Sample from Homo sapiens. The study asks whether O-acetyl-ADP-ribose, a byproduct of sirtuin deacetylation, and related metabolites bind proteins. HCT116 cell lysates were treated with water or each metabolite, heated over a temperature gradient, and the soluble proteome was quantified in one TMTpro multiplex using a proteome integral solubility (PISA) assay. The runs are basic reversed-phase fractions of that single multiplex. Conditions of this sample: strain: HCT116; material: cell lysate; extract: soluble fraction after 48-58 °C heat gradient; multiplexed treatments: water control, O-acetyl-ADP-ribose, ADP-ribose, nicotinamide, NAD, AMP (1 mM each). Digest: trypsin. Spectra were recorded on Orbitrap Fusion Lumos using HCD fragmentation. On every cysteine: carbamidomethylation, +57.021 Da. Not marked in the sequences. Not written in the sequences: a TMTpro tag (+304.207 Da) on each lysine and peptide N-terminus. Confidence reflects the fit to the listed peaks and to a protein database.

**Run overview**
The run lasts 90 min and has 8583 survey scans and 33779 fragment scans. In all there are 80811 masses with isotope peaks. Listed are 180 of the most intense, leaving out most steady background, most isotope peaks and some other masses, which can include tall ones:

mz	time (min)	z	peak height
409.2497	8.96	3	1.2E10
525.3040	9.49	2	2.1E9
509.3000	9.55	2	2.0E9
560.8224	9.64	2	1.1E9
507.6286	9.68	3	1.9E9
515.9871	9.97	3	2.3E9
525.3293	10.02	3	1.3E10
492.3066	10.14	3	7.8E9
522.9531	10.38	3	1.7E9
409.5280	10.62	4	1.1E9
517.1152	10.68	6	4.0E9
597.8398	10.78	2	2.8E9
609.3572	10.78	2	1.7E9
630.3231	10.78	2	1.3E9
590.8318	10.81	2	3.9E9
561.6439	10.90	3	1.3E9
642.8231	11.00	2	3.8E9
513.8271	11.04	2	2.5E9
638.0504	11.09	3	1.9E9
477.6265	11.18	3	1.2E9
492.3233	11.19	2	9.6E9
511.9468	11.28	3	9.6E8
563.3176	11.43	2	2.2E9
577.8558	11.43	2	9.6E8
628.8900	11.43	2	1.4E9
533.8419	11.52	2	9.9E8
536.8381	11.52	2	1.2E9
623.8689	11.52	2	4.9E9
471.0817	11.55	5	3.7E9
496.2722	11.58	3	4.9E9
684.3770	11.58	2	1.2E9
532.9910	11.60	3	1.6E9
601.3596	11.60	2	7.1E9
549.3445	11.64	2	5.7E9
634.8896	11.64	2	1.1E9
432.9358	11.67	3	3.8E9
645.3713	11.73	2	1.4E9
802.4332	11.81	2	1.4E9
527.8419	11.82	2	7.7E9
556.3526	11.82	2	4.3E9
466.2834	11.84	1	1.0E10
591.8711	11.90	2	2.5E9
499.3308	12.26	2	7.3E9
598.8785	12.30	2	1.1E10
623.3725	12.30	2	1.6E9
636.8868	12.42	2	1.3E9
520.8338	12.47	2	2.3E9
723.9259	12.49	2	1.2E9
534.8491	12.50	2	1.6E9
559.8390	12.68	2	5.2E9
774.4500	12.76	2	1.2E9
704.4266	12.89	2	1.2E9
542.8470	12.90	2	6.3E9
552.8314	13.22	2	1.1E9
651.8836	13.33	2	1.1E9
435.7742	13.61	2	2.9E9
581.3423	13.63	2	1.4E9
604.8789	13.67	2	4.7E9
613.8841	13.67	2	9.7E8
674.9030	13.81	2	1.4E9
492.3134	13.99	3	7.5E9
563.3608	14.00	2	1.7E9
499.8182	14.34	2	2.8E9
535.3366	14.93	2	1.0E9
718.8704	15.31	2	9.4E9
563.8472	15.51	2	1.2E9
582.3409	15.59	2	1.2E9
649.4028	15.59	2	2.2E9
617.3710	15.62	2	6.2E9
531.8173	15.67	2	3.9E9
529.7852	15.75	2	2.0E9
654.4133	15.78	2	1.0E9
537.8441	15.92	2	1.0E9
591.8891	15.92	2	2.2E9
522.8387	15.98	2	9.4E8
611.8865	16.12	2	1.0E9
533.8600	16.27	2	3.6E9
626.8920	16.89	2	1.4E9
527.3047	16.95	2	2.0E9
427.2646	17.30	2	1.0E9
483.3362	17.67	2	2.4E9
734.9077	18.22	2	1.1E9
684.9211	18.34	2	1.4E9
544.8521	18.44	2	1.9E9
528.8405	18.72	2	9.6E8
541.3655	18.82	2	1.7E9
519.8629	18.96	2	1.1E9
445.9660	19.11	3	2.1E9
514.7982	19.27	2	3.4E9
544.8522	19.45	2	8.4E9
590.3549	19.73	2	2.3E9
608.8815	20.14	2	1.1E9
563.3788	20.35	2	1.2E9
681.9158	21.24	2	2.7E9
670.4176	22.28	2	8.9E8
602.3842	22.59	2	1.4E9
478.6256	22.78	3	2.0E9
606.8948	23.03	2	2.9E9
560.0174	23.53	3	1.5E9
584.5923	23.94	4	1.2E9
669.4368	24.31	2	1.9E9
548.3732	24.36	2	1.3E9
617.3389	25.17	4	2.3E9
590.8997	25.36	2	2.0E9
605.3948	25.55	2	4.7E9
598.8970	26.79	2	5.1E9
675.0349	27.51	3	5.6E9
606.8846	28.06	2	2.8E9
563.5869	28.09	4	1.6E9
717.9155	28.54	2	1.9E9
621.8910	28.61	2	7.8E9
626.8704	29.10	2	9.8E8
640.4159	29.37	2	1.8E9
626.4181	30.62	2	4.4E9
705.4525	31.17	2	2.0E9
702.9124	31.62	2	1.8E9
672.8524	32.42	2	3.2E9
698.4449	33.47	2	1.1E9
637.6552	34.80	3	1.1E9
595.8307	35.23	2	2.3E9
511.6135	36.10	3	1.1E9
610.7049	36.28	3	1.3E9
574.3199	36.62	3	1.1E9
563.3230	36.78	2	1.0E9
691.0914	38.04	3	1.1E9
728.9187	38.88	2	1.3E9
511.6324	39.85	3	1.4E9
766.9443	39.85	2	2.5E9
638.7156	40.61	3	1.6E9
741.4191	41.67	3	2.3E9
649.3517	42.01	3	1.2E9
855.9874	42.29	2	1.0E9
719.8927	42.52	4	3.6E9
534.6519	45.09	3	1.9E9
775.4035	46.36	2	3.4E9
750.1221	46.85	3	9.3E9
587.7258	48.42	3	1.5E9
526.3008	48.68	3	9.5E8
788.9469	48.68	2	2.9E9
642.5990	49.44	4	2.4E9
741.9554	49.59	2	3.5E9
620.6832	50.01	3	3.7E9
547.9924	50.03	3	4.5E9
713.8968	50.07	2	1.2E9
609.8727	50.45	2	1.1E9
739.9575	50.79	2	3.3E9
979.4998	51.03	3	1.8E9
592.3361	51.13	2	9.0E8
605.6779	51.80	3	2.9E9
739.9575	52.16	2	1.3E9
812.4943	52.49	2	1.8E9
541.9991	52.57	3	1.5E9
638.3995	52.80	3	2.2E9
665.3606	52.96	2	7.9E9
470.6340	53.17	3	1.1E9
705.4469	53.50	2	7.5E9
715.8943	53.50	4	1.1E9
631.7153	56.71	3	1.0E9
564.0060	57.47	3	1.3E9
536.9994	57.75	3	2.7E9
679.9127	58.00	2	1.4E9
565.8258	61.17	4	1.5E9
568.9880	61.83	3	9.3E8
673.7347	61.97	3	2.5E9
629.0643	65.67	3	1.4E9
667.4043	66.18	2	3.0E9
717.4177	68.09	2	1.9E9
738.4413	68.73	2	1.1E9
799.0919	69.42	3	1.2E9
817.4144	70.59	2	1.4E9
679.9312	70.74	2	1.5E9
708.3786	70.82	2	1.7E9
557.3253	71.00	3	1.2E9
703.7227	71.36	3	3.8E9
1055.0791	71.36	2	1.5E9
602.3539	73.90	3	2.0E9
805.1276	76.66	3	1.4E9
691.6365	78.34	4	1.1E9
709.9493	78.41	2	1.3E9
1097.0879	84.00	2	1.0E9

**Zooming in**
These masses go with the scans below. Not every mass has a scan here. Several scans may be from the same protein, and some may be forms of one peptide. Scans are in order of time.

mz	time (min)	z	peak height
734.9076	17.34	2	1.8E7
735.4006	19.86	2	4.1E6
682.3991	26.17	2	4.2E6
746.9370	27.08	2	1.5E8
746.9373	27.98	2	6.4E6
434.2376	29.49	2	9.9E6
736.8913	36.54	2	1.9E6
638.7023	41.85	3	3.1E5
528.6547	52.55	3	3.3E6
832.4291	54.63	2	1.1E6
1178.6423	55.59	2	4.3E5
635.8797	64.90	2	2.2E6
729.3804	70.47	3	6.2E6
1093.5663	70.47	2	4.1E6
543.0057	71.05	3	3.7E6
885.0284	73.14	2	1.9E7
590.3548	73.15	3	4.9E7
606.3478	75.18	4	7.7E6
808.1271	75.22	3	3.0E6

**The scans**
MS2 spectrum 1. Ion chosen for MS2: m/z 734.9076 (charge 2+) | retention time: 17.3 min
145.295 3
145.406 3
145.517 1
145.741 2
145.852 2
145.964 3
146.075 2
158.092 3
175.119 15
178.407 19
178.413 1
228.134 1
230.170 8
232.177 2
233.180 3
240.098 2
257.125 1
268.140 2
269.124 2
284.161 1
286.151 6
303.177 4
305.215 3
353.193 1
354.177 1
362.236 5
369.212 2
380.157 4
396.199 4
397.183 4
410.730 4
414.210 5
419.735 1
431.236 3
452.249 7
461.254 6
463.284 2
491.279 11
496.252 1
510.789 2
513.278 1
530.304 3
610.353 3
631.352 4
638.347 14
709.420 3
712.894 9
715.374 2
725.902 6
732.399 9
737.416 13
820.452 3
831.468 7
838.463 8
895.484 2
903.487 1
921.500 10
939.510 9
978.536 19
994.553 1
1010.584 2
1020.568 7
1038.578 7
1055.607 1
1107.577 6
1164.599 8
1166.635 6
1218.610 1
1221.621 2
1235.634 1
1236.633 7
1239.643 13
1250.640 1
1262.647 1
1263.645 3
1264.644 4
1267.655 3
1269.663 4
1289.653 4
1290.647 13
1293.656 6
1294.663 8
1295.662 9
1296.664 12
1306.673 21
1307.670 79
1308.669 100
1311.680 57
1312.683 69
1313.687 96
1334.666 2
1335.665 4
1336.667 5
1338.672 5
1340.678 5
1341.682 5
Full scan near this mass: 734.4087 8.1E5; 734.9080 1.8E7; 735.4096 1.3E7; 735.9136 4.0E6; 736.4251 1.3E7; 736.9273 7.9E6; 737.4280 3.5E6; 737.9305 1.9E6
Proposed sequence: GEFVTTVQQR 99%
Source protein: Malate dehydrogenase, cytoplasmic (MDH1, P40925)
Annotated peaks: 158.092 -> y1-NH3, 175.119 -> y1, 286.151 -> y2-NH3, 303.177 -> y2, 305.215 -> tag ion, 362.236 -> b1, 414.210 -> y3-NH3, 431.236 -> y3, 463.284 -> a2, 491.279 -> b2, 513.278 -> y4-NH3, 530.304 -> y4, 610.353 -> a3, 631.352 -> y5, 638.347 -> b3, 709.420 -> a4, 715.374 -> y6-NH3, 725.902 -> precursor-H2O++, 732.399 -> y6, 737.416 -> b4, 820.452 -> b5-H2O, 831.468 -> y7, 838.463 -> b5, 921.500 -> b6-H2O, 939.510 -> b6, 978.536 -> y8, 1010.584 -> a7, 1020.568 -> b7-H2O, 1038.578 -> b7, 1107.577 -> y9, 1166.635 -> b8

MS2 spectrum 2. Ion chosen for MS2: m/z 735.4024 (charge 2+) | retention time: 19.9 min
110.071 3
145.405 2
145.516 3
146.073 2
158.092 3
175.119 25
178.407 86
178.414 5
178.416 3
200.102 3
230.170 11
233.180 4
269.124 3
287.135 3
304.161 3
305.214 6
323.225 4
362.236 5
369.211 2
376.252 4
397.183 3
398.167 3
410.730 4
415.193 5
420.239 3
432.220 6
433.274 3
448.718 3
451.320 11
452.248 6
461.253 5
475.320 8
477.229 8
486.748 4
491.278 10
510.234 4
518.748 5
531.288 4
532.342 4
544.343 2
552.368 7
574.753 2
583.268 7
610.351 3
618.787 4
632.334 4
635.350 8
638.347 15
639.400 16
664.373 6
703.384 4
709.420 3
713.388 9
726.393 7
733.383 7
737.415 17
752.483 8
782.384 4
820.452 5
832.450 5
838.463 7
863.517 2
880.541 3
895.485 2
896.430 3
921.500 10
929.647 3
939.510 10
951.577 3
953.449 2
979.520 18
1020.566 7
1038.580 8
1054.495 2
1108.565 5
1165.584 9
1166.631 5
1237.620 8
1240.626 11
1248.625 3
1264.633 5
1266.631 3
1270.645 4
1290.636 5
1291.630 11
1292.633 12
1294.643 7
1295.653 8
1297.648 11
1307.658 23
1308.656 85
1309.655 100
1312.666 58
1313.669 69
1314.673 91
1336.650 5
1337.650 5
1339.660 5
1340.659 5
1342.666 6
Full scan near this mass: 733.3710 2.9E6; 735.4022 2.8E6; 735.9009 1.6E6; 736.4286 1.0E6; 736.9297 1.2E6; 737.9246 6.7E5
Relative to scan 1, the neutral mass is about 0.99 Da heavier. The peaks in common include scan 1's b2, b3, b4, b5, b6, b7, b8 and y1. Moved by the same mass: scan 1's y2 to 304.161, y3 to 432.220, y4 to 531.288, y5 to 632.334, y6 to 733.383.
Proposed sequence: GEFVTTVQQ(deam)R 99%
Source protein: Malate dehydrogenase, cytoplasmic (MDH1, P40925)
Annotated peaks: 158.092 -> y1-NH3, 175.119 -> y1, 287.135 -> y2-NH3, 304.161 -> y2, 305.214 -> tag ion, 362.236 -> b1, 415.193 -> y3-NH3, 432.220 -> y3, 491.278 -> b2, 531.288 -> y4, 610.351 -> a3, 632.334 -> y5, 638.347 -> b3, 709.420 -> a4, 726.393 -> precursor-H2O++, 733.383 -> y6, 737.415 -> b4, 820.452 -> b5-H2O, 832.450 -> y7, 838.463 -> b5, 921.500 -> b6-H2O, 939.510 -> b6, 979.520 -> y8, 1020.566 -> b7-H2O, 1038.580 -> b7, 1108.565 -> y9, 1166.631 -> b8

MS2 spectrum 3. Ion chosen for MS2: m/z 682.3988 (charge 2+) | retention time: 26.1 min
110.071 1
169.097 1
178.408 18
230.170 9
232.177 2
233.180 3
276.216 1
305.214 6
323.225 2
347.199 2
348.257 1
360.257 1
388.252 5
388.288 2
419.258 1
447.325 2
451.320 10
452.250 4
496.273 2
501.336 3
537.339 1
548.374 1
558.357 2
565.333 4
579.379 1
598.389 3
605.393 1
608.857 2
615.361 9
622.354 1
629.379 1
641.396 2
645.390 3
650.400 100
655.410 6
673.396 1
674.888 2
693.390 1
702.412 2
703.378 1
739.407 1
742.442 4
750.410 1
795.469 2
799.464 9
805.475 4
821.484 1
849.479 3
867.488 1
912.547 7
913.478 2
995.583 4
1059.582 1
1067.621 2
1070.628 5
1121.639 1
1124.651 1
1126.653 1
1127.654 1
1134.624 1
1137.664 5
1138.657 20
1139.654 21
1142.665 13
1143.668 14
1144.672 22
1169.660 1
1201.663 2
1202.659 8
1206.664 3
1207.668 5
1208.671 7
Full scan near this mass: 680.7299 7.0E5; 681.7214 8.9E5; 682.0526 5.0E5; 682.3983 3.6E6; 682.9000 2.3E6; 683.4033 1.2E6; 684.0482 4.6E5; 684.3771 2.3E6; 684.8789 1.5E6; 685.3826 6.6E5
Proposed sequence: M(ox)LGSGFK 90%
Source protein: IST1 homolog (IST1, P53990)
Annotated peaks: 305.214 -> tag ion, 451.320 -> y1, 452.250 -> b1, 501.336 -> b2-CH4SO, 537.339 -> a2, 558.357 -> b3-CH4SO, 565.333 -> b2, 598.389 -> y2, 622.354 -> b3, 645.390 -> b4-CH4SO, 650.400 -> precursor-CH4SO++, 655.410 -> y3, 673.396 -> precursor-H2O++, 702.412 -> b5-CH4SO, 742.442 -> y4, 799.464 -> y5, 849.479 -> b6-CH4SO, 912.547 -> y6, 913.478 -> b6

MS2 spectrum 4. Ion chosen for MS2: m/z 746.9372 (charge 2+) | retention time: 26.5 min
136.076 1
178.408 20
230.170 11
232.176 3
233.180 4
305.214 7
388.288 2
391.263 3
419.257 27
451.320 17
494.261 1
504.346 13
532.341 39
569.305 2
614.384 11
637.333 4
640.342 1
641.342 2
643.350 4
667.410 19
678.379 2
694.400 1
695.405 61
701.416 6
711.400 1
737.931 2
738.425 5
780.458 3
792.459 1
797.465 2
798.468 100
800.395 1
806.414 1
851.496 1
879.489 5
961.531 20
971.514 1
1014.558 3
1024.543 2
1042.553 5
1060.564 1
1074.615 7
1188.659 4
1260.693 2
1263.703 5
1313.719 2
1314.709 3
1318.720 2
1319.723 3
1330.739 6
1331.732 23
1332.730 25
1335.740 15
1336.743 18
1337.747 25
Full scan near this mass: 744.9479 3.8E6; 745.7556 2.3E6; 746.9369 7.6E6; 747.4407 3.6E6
Proposed sequence: NLYPSYK 99%
Source protein: Guanine deaminase (GDA, Q9Y2T3)
Annotated peaks: 136.076 -> Imm-Y, 305.214 -> tag ion, 391.263 -> a1, 419.257 -> b1, 451.320 -> y1, 504.346 -> a2, 532.341 -> b2, 614.384 -> y2, 667.410 -> a3, 678.379 -> b3-NH3, 695.405 -> b3, 701.416 -> y3, 737.931 -> precursor-H2O++, 738.425 -> precursor-NH3++, 780.458 -> y4-H2O, 792.459 -> b4, 798.468 -> y4, 851.496 -> a5, 879.489 -> b5, 961.531 -> y5, 1014.558 -> a6, 1024.543 -> b6-H2O, 1042.553 -> b6, 1074.615 -> y6

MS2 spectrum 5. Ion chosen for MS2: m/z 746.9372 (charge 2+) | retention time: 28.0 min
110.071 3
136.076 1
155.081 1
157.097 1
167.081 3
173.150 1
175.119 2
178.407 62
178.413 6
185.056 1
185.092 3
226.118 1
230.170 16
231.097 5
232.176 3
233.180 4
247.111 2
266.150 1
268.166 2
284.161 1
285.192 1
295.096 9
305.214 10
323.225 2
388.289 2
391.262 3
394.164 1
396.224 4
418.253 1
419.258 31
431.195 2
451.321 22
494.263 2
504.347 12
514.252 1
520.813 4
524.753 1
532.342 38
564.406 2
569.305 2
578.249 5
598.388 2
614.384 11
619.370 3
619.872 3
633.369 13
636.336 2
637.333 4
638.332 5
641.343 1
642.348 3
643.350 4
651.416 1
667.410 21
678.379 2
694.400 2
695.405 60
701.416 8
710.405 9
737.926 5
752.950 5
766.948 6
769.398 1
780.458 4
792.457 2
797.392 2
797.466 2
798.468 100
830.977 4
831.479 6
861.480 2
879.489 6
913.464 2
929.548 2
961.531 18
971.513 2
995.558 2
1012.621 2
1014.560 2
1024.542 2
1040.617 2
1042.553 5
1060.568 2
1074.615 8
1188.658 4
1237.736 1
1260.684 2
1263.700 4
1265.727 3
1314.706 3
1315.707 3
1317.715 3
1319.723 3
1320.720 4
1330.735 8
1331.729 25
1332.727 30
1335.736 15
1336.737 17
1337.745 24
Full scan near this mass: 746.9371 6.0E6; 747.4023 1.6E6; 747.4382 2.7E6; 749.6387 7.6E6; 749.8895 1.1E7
Same precursor as scan 4, but 2 min later. Recurring here: that scan's b5, b6, y1, y2, y3, y4, y5 and y6.
Proposed sequence: NLYPSYK 99%
Source protein: Guanine deaminase (GDA, Q9Y2T3)
Annotated peaks: 136.076 -> Imm-Y, 157.097 -> int PS-CO, 167.081 -> int PS-H2O, 185.092 -> int PS, 305.214 -> tag ion, 391.262 -> a1, 419.258 -> b1, 451.321 -> y1, 504.347 -> a2, 532.342 -> b2, 614.384 -> y2, 667.410 -> a3, 678.379 -> b3-NH3, 695.405 -> b3, 701.416 -> y3, 737.926 -> precursor-H2O++, 780.458 -> y4-H2O, 792.457 -> b4, 798.468 -> y4, 861.480 -> b5-H2O, 879.489 -> b5, 961.531 -> y5, 1014.560 -> a6, 1024.542 -> b6-H2O, 1042.553 -> b6, 1074.615 -> y6

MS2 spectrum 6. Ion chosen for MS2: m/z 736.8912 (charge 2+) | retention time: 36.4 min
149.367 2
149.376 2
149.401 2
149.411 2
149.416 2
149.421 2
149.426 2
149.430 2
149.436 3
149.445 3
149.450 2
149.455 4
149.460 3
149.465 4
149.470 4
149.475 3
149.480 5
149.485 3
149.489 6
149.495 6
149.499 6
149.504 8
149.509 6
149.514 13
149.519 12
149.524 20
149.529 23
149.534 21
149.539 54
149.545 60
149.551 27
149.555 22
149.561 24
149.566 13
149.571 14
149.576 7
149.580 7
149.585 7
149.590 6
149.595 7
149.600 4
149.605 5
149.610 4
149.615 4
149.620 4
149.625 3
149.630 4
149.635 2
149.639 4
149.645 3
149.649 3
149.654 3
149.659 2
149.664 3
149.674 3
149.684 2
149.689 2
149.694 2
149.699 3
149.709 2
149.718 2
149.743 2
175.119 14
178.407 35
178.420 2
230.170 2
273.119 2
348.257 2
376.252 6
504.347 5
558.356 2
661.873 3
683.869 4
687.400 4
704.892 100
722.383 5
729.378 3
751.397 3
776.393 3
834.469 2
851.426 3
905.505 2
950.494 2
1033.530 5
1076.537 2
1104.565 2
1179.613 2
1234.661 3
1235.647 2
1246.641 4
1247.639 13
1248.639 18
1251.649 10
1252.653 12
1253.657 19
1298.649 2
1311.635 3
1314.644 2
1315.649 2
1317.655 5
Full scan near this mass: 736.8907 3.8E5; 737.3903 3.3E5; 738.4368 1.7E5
Proposed sequence: AM(ox)VEFATLDR 90%
Source protein: E3 SUMO-protein ligase NSE2 (NSMCE2, Q96MF7)
Annotated peaks: 175.119 -> y1, 273.119 -> y2-NH3, 348.257 -> a1, 376.252 -> b1, 558.356 -> b3-CH4SO, 687.400 -> b4-CH4SO, 704.892 -> precursor-CH4SO++, 722.383 -> y6, 751.397 -> b4, 834.469 -> b5-CH4SO, 851.426 -> y7, 905.505 -> b6-CH4SO, 950.494 -> y8, 1033.530 -> y9-CH4SO, 1234.661 -> b9-CH4SO

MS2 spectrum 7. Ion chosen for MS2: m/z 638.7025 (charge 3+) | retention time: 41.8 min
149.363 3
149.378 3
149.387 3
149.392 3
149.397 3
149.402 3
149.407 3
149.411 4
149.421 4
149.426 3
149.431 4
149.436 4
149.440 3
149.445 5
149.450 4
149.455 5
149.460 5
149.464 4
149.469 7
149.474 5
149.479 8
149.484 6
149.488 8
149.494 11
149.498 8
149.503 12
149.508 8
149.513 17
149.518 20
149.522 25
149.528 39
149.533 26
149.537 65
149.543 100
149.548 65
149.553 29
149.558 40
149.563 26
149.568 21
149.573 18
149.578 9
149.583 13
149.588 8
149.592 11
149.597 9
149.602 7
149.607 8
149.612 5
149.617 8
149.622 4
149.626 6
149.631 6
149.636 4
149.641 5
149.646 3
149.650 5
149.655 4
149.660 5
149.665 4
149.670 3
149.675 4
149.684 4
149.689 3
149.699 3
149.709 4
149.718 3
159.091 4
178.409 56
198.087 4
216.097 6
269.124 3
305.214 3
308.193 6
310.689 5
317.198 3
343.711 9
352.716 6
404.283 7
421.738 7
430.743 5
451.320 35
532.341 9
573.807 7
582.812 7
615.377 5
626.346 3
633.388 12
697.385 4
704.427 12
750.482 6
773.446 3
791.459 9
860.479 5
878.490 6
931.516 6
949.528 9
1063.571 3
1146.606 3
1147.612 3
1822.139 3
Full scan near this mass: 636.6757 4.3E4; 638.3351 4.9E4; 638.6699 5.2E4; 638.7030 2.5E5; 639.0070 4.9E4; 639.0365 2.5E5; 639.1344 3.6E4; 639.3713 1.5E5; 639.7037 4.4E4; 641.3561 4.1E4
Proposed sequence: VQTASSANTLWK 90%
Source protein: Arf-GAP with SH3 domain, ANK repeat and PH domain-containing protein 2 (ASAP2, O43150)
Annotated peaks: 159.091 -> Imm-W, 305.214 -> tag ion, 310.689 -> y2-NH3++, 404.283 -> b1, 451.320 -> y1, 532.341 -> b2, 615.377 -> b3-H2O, 633.388 -> b3, 704.427 -> b4, 750.482 -> y3, 773.446 -> b5-H2O, 791.459 -> b5, 860.479 -> b6-H2O, 878.490 -> b6, 931.516 -> b7-H2O, 949.528 -> b7, 1063.571 -> b8, 1146.606 -> b9-H2O, 1147.612 -> b9-H2O isotope

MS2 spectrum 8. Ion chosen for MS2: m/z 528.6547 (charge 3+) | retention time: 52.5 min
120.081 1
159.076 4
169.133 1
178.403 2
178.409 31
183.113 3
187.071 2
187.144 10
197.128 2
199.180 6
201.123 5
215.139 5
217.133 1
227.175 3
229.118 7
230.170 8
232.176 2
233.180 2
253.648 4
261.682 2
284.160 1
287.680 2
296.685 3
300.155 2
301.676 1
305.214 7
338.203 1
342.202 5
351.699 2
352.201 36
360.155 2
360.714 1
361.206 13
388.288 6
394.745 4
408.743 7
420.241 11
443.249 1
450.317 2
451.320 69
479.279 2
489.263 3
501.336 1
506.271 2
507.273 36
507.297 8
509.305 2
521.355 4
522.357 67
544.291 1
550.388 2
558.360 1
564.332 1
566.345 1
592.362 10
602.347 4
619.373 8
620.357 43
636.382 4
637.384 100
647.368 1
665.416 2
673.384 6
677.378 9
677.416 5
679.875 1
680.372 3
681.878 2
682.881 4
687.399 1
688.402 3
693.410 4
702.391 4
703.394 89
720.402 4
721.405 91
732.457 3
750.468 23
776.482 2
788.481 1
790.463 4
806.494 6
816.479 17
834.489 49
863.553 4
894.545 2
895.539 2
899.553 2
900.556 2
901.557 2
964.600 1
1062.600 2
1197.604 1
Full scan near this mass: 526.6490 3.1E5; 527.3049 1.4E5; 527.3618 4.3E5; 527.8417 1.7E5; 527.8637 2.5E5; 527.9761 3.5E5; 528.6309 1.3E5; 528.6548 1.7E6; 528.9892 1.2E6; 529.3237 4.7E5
Proposed sequence: DSITLLDAK 99%
Source protein: Mdm2-binding protein (MTBP, Q96DY7)
Annotated peaks: 159.076 -> int DA-CO, 183.113 -> int SI-H2O, 187.071 -> int DA, 187.144 -> int IT-CO, 197.128 -> int IT-H2O, 199.180 -> int LL-CO, 201.123 -> int SI, 215.139 -> int IT, 227.175 -> int LL, 229.118 -> int LD, 261.682 -> y2++, 300.155 -> int LDA, 305.214 -> tag ion, 342.202 -> int LLD, 420.241 -> b1, 443.249 -> int TLLD, 451.320 -> y1, 479.279 -> a2, 489.263 -> b2-H2O, 507.273 -> b2, 522.357 -> y2, 592.362 -> a3, 602.347 -> b3-H2O, 619.373 -> y3-H2O, 620.357 -> b3, 637.384 -> y3, 693.410 -> a4, 703.394 -> b4-H2O, 721.405 -> b4, 732.457 -> y4-H2O, 750.468 -> y4, 806.494 -> a5, 816.479 -> b5-H2O, 834.489 -> b5, 863.553 -> y5, 964.600 -> y6, 1062.600 -> b7

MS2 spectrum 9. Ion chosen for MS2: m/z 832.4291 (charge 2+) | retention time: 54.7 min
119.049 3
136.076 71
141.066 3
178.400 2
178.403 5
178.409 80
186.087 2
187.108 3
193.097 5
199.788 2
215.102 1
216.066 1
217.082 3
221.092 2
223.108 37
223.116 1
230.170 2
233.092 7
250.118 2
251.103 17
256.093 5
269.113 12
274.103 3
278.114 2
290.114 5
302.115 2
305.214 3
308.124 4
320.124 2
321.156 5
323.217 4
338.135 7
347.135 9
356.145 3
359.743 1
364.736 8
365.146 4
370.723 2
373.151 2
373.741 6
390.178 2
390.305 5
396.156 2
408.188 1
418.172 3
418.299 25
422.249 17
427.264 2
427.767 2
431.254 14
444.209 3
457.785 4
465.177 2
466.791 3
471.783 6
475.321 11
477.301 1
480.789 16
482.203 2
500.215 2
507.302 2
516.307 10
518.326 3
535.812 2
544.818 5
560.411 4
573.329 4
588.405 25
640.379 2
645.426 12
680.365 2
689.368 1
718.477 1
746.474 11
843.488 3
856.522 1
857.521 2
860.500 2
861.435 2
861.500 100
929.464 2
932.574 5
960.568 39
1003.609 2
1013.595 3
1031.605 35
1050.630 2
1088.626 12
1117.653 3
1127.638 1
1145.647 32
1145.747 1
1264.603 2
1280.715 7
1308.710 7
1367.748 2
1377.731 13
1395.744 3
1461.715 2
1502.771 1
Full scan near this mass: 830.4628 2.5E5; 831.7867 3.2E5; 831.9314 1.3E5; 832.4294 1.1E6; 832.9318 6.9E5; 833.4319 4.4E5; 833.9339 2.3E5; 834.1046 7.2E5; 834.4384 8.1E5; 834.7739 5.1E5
Proposed sequence: IGLGTDVAGGYSYS 99%
Source protein: Guanine deaminase (GDA, Q9Y2T3)
Annotated peaks: 136.076 -> Imm-Y, 186.087 -> int AGG, 187.108 -> int DV-CO, 193.097 -> int GY-CO, 215.102 -> int DV, 217.082 -> int TD, 221.092 -> int GY, 251.103 -> y2-H2O, 256.093 -> int GTD-H2O, 269.113 -> y2, 274.103 -> int GTD, 278.114 -> int GGY, 290.114 -> int GYS-H2O, 305.214 -> tag ion, 308.124 -> int GYS, 338.135 -> y3-H2O, 356.145 -> y3, 365.146 -> int GGYS, 390.305 -> a1, 418.299 -> b1, 475.321 -> b2, 560.411 -> a3, 588.405 -> b3, 645.426 -> b4, 718.477 -> a5, 746.474 -> b5, 843.488 -> b6-H2O, 861.500 -> b6, 932.574 -> a7, 960.568 -> b7, 1003.609 -> a8, 1013.595 -> b8-H2O, 1031.605 -> b8, 1088.626 -> b9, 1117.653 -> a10, 1127.638 -> b10-H2O, 1145.647 -> b10, 1280.715 -> a11, 1308.710 -> b11, 1367.748 -> a12, 1377.731 -> b12-H2O, 1395.744 -> b12

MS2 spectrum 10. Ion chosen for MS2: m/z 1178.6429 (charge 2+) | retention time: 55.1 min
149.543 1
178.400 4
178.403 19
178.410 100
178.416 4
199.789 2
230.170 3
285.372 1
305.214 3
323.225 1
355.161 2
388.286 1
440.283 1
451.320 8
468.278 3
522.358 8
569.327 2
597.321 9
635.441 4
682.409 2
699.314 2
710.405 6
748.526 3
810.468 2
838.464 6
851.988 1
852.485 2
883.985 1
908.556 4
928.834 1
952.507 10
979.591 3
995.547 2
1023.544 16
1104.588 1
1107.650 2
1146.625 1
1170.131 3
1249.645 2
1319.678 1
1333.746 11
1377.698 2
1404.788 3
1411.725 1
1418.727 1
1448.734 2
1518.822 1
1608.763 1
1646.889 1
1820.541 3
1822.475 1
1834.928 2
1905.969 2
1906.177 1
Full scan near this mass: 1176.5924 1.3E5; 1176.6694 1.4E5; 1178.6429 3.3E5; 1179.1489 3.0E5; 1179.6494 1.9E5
Proposed sequence: YEIQNAPEQACLLAK 99%
Source protein: 14-3-3 protein eta (YWHAH, Q04917)
Annotated peaks: 305.214 -> tag ion, 355.161 -> int PEQ, 440.283 -> a1, 451.320 -> y1, 468.278 -> b1, 522.358 -> y2, 569.327 -> a2, 597.321 -> b2, 635.441 -> y3, 682.409 -> a3, 699.314 -> int PEQACL, 710.405 -> b3, 748.526 -> y4, 810.468 -> a4, 838.464 -> b4, 908.556 -> y5, 952.507 -> b5, 979.591 -> y6, 995.547 -> a6, 1023.544 -> b6, 1107.650 -> y7, 1170.131 -> precursor-NH3++, 1249.645 -> b8, 1333.746 -> y9, 1377.698 -> b9, 1404.788 -> y10, 1448.734 -> b10, 1518.822 -> y11, 1608.763 -> b11, 1646.889 -> y12, 1834.928 -> b13, 1905.969 -> b14

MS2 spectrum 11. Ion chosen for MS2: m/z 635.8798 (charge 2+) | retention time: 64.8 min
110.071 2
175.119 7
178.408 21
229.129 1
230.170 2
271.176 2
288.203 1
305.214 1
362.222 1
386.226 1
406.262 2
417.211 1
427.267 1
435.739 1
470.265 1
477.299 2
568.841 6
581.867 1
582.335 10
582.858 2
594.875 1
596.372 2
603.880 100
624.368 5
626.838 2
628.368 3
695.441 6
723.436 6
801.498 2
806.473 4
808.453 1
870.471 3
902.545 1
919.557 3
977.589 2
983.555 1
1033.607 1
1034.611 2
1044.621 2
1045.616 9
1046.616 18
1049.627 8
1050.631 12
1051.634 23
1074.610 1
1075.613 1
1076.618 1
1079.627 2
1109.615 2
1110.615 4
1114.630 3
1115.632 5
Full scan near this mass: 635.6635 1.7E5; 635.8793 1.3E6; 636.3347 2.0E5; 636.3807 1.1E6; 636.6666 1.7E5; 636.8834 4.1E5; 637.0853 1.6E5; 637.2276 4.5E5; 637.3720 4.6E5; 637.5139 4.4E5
Proposed sequence: TAFVM(ox)LLR 90%
Source protein: Condensin-2 complex subunit G2 (NCAPG2, Q86XI2)
Annotated peaks: 175.119 -> y1, 271.176 -> y2-NH3, 288.203 -> y2, 305.214 -> tag ion, 406.262 -> b1, 477.299 -> b2, 596.372 -> a3, 603.880 -> precursor-CH4SO++, 624.368 -> b3, 695.441 -> a4, 723.436 -> b4, 801.498 -> y7-CH4SO, 806.473 -> b5-CH4SO, 870.471 -> b5, 919.557 -> b6-CH4SO, 983.555 -> b6

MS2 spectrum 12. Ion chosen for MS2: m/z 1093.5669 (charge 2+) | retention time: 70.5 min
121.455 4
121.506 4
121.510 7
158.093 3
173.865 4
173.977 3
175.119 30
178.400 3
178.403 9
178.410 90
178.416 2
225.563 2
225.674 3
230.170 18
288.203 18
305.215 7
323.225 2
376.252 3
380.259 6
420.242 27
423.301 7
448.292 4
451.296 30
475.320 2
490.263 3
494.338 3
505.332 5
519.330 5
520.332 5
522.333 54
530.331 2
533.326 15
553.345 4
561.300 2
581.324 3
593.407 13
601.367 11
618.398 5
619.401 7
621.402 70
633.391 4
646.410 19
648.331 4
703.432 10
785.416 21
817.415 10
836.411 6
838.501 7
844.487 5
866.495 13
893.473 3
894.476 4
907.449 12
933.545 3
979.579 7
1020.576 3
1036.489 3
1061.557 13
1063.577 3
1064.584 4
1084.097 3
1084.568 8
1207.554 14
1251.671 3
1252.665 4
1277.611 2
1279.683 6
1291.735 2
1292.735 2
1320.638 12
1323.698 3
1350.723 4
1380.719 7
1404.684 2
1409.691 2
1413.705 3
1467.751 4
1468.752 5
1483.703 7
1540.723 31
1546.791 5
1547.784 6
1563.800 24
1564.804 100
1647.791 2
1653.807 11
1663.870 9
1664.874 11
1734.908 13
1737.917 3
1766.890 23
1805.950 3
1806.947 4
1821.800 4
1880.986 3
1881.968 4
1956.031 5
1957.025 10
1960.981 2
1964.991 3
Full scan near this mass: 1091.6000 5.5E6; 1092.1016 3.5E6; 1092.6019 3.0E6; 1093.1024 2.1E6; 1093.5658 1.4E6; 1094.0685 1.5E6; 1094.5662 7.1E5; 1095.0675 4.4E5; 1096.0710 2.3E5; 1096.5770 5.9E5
Proposed sequence: DLLGYLNGEASTSASIDR 99%
Source protein: Parafibromin (CDC73, Q6P1J9)
Annotated peaks: 158.093 -> y1-NH3, 175.119 -> y1, 305.215 -> tag ion, 420.242 -> b1, 490.263 -> y4, 505.332 -> a2, 533.326 -> b2, 561.300 -> y5, 646.410 -> b3, 648.331 -> y6, 703.432 -> b4, 836.411 -> y8, 838.501 -> a5, 866.495 -> b5, 907.449 -> y9, 979.579 -> b6, 1036.489 -> y10, 1084.568 -> precursor-H2O++, 1207.554 -> y12, 1279.683 -> b9, 1320.638 -> y13, 1350.723 -> b10, 1483.703 -> y14, 1540.723 -> y15, 1653.807 -> y16, 1766.890 -> y17

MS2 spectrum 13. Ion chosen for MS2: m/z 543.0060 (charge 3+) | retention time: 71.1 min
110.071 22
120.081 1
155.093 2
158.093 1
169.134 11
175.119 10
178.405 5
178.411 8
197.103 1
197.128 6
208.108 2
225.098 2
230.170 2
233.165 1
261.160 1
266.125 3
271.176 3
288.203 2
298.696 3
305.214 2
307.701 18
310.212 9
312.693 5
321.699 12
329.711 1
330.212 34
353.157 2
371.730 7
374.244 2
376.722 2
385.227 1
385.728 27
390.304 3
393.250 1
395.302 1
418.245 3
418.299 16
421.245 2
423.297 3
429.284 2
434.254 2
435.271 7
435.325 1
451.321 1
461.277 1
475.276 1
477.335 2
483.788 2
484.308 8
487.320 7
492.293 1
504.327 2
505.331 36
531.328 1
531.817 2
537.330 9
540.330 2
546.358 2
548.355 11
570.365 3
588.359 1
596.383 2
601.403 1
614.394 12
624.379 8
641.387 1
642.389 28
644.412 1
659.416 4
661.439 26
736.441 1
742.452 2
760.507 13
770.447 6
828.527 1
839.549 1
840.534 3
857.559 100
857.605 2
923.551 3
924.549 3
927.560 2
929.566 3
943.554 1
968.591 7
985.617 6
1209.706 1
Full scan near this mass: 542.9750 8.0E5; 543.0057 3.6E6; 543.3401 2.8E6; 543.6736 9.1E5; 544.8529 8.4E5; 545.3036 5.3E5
Proposed sequence: LSHQPVLLFLR 99%
Source protein: Sorting nexin-24 (SNX24, Q9Y343)
Annotated peaks: 110.071 -> Imm-H, 120.081 -> Imm-F, 158.093 -> y1-NH3, 169.134 -> int PV-CO, 175.119 -> y1, 197.103 -> int SH-CO, 197.128 -> int PV, 225.098 -> int SH, 233.165 -> int LF-CO, 261.160 -> int LF, 266.125 -> int HQ, 271.176 -> y2-NH3, 288.203 -> y2, 305.214 -> tag ion, 310.212 -> int PVL, 312.693 -> b3-H2O++, 321.699 -> b3++, 353.157 -> int SHQ, 374.244 -> int LLF, 376.722 -> b4-H2O++, 385.728 -> b4++, 390.304 -> a1, 418.245 -> y3-NH3, 418.299 -> b1, 423.297 -> int PVLL, 429.284 -> y7++, 434.254 -> b5++, 435.271 -> y3, 475.276 -> b6-NH3++, 477.335 -> a2, 483.788 -> b6++, 487.320 -> b2-H2O, 505.331 -> b2, 531.328 -> y4-NH3, 531.817 -> b7-NH3++, 537.330 -> precursor-NH3+++, 540.330 -> b7++, 548.355 -> y4, 570.365 -> int PVLLF, 588.359 -> b8-NH3++, 614.394 -> a3, 624.379 -> b3-H2O, 642.389 -> b3, 644.412 -> y5-NH3, 661.439 -> y5, 742.452 -> a4, 760.507 -> y6, 770.447 -> b4, 840.534 -> y7-NH3, 857.559 -> y7, 968.591 -> y8-NH3, 985.617 -> y8, 1209.706 -> y10

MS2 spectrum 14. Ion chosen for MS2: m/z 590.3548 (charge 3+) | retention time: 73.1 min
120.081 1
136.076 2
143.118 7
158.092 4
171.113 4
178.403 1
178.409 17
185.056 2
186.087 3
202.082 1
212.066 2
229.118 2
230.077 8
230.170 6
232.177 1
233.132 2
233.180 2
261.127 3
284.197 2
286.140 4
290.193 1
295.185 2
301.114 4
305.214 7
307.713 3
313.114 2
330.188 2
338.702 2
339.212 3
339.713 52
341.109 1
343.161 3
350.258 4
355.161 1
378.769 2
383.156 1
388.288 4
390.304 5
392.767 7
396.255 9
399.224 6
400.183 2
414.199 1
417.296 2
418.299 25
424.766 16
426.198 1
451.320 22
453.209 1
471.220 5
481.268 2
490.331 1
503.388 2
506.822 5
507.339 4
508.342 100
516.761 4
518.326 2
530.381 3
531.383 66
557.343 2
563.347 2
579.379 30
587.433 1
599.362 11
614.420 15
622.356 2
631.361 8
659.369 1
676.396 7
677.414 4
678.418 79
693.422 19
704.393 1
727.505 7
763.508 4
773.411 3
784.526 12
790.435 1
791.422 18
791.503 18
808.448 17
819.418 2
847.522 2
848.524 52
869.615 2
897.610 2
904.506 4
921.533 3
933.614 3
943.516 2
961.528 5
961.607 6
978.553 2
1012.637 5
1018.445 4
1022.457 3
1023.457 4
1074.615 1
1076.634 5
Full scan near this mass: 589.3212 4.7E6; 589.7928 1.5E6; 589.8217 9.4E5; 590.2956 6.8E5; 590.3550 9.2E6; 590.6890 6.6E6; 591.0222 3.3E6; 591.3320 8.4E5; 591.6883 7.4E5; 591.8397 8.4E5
Proposed sequence: LLM(ox)LGLDNAGK 99%
Source protein: ADP-ribosylation factor-like protein 2 (ARL2, P36404)
Annotated peaks: 143.118 -> int LG-CO, 158.092 -> int NA-CO, 171.113 -> int LG, 186.087 -> int NA, 202.082 -> int DN-CO, 229.118 -> int LD, 230.077 -> int DN, 233.132 -> int LM(ox)-CO, 261.127 -> int LM(ox), 284.197 -> int LGL, 286.140 -> int GLD, 290.193 -> y3++, 301.114 -> int DNA, 305.214 -> tag ion, 338.702 -> y4-NH3++, 343.161 -> int LDN, 390.304 -> a1, 399.224 -> int LGLD, 400.183 -> int GLDN, 414.199 -> int LDNA, 418.299 -> b1, 451.320 -> y1, 481.268 -> y7-NH3++, 490.331 -> y2-H2O, 503.388 -> a2, 508.342 -> y2, 531.383 -> b2, 579.379 -> y3, 614.420 -> b3-CH4SO, 678.418 -> b3, 693.422 -> y4, 727.505 -> b4-CH4SO, 763.508 -> a4, 784.526 -> b5-CH4SO, 790.435 -> y5-H2O, 791.422 -> y5-NH3, 791.503 -> b4, 808.448 -> y5, 848.524 -> b5, 897.610 -> b6-CH4SO, 904.506 -> y6-NH3, 921.533 -> y6, 933.614 -> a6, 961.528 -> y7-NH3, 961.607 -> b6, 978.553 -> y7, 1012.637 -> b7-CH4SO, 1074.615 -> y8-NH3, 1076.634 -> b7

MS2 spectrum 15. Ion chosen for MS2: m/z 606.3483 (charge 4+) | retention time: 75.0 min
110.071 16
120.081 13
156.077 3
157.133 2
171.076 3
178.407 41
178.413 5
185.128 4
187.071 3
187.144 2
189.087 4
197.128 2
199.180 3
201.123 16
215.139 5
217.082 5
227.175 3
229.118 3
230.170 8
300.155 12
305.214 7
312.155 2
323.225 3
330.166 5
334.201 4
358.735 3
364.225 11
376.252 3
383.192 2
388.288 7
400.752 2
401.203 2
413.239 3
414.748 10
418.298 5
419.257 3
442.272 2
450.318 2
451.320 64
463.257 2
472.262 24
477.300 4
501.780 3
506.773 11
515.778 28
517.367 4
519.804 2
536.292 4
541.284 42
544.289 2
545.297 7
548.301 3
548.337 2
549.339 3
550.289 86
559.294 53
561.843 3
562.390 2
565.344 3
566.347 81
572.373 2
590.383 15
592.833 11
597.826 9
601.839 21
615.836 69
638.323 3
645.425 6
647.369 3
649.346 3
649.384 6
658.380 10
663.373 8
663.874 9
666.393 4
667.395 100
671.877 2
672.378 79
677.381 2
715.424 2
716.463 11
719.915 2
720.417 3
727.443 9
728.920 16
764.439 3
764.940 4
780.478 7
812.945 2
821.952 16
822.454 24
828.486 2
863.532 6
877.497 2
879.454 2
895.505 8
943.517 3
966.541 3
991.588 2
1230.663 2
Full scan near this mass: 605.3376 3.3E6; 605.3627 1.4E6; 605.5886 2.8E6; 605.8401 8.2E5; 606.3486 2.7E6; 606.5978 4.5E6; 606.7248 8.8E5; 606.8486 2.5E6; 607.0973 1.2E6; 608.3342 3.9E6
Proposed sequence: ATIHTDSSLLLADITDK 99%
Source protein: Guanine deaminase (GDA, Q9Y2T3)
Annotated peaks: 110.071 -> Imm-H, 157.133 -> int LA-CO, 185.128 -> int LA, 187.071 -> int AD, 187.144 -> int TI-CO, 189.087 -> int TD-CO, 197.128 -> int TI-H2O, 199.180 -> int LL-CO, 201.123 -> int SL, 215.139 -> int TI, 217.082 -> int TD, 227.175 -> int LL, 229.118 -> int DI, 300.155 -> int LAD, 305.214 -> tag ion, 312.155 -> int DIT-H2O, 330.166 -> int DIT, 334.201 -> y3++, 364.225 -> b4++, 376.252 -> b1, 401.203 -> int ADIT, 413.239 -> int LLAD, 414.748 -> b5++, 451.320 -> y1, 463.257 -> b6-H2O++, 472.262 -> b6++, 477.300 -> b2, 506.773 -> b7-H2O++, 515.778 -> b7++, 548.337 -> y2-H2O, 550.289 -> b8-H2O++, 559.294 -> b8++, 562.390 -> a3, 566.347 -> y2, 572.373 -> b3-H2O, 590.383 -> b3, 601.839 -> precursor-H2O++++, 615.836 -> b9++, 649.384 -> y3-H2O, 663.373 -> b10-H2O++, 663.874 -> b10-H2O++ isotope, 667.395 -> y3, 672.378 -> b10++, 719.915 -> b11-H2O++, 727.443 -> b4, 728.920 -> b11++, 764.439 -> b12++, 764.940 -> b12++ isotope, 780.478 -> y4, 812.945 -> b13-H2O++, 821.952 -> b13++, 822.454 -> b13++ isotope, 828.486 -> b5, 877.497 -> y5-H2O, 895.505 -> y5, 943.517 -> b6, 966.541 -> y6, 1230.663 -> b9

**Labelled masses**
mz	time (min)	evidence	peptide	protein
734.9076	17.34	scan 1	GEFVTTVQQR	MDH1
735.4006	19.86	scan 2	GEFVTTVQQ(deam)R	MDH1
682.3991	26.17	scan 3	M(ox)LGSGFK	IST1
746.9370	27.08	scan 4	NLYPSYK	GDA
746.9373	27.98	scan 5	NLYPSYK	GDA
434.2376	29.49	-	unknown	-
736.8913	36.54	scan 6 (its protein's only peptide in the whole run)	AM(ox)VEFATLDR	NSMCE2 (rests on one peptide)
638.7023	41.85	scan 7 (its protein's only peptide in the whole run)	VQTASSANTLWK	ASAP2 (rests on one peptide)
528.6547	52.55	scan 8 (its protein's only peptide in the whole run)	DSITLLDAK	MTBP (rests on one peptide)
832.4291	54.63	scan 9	IGLGTDVAGGYSYS	GDA
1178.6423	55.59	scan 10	YEIQNAPEQACLLAK	YWHAH
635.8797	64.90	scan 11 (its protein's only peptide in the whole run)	TAFVM(ox)LLR	NCAPG2 (rests on one peptide)
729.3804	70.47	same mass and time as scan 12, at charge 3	DLLGYLNGEASTSASIDR	CDC73
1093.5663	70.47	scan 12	DLLGYLNGEASTSASIDR	CDC73
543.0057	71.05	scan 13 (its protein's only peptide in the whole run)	LSHQPVLLFLR	SNX24 (rests on one peptide)
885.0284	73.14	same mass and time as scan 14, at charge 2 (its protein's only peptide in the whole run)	LLM(ox)LGLDNAGK	ARL2 (rests on one peptide)
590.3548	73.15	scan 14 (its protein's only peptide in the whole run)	LLM(ox)LGLDNAGK	ARL2 (rests on one peptide)
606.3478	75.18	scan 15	ATIHTDSSLLLADITDK	GDA
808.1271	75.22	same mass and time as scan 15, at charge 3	ATIHTDSSLLLADITDK	GDA

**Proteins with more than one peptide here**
- Scans 4, 5, 9 and 15: 3 peptides of Guanine deaminase (GDA, Q9Y2T3). These scans cover residues 143-159, 253-259 and 325-338 of its 454 residues.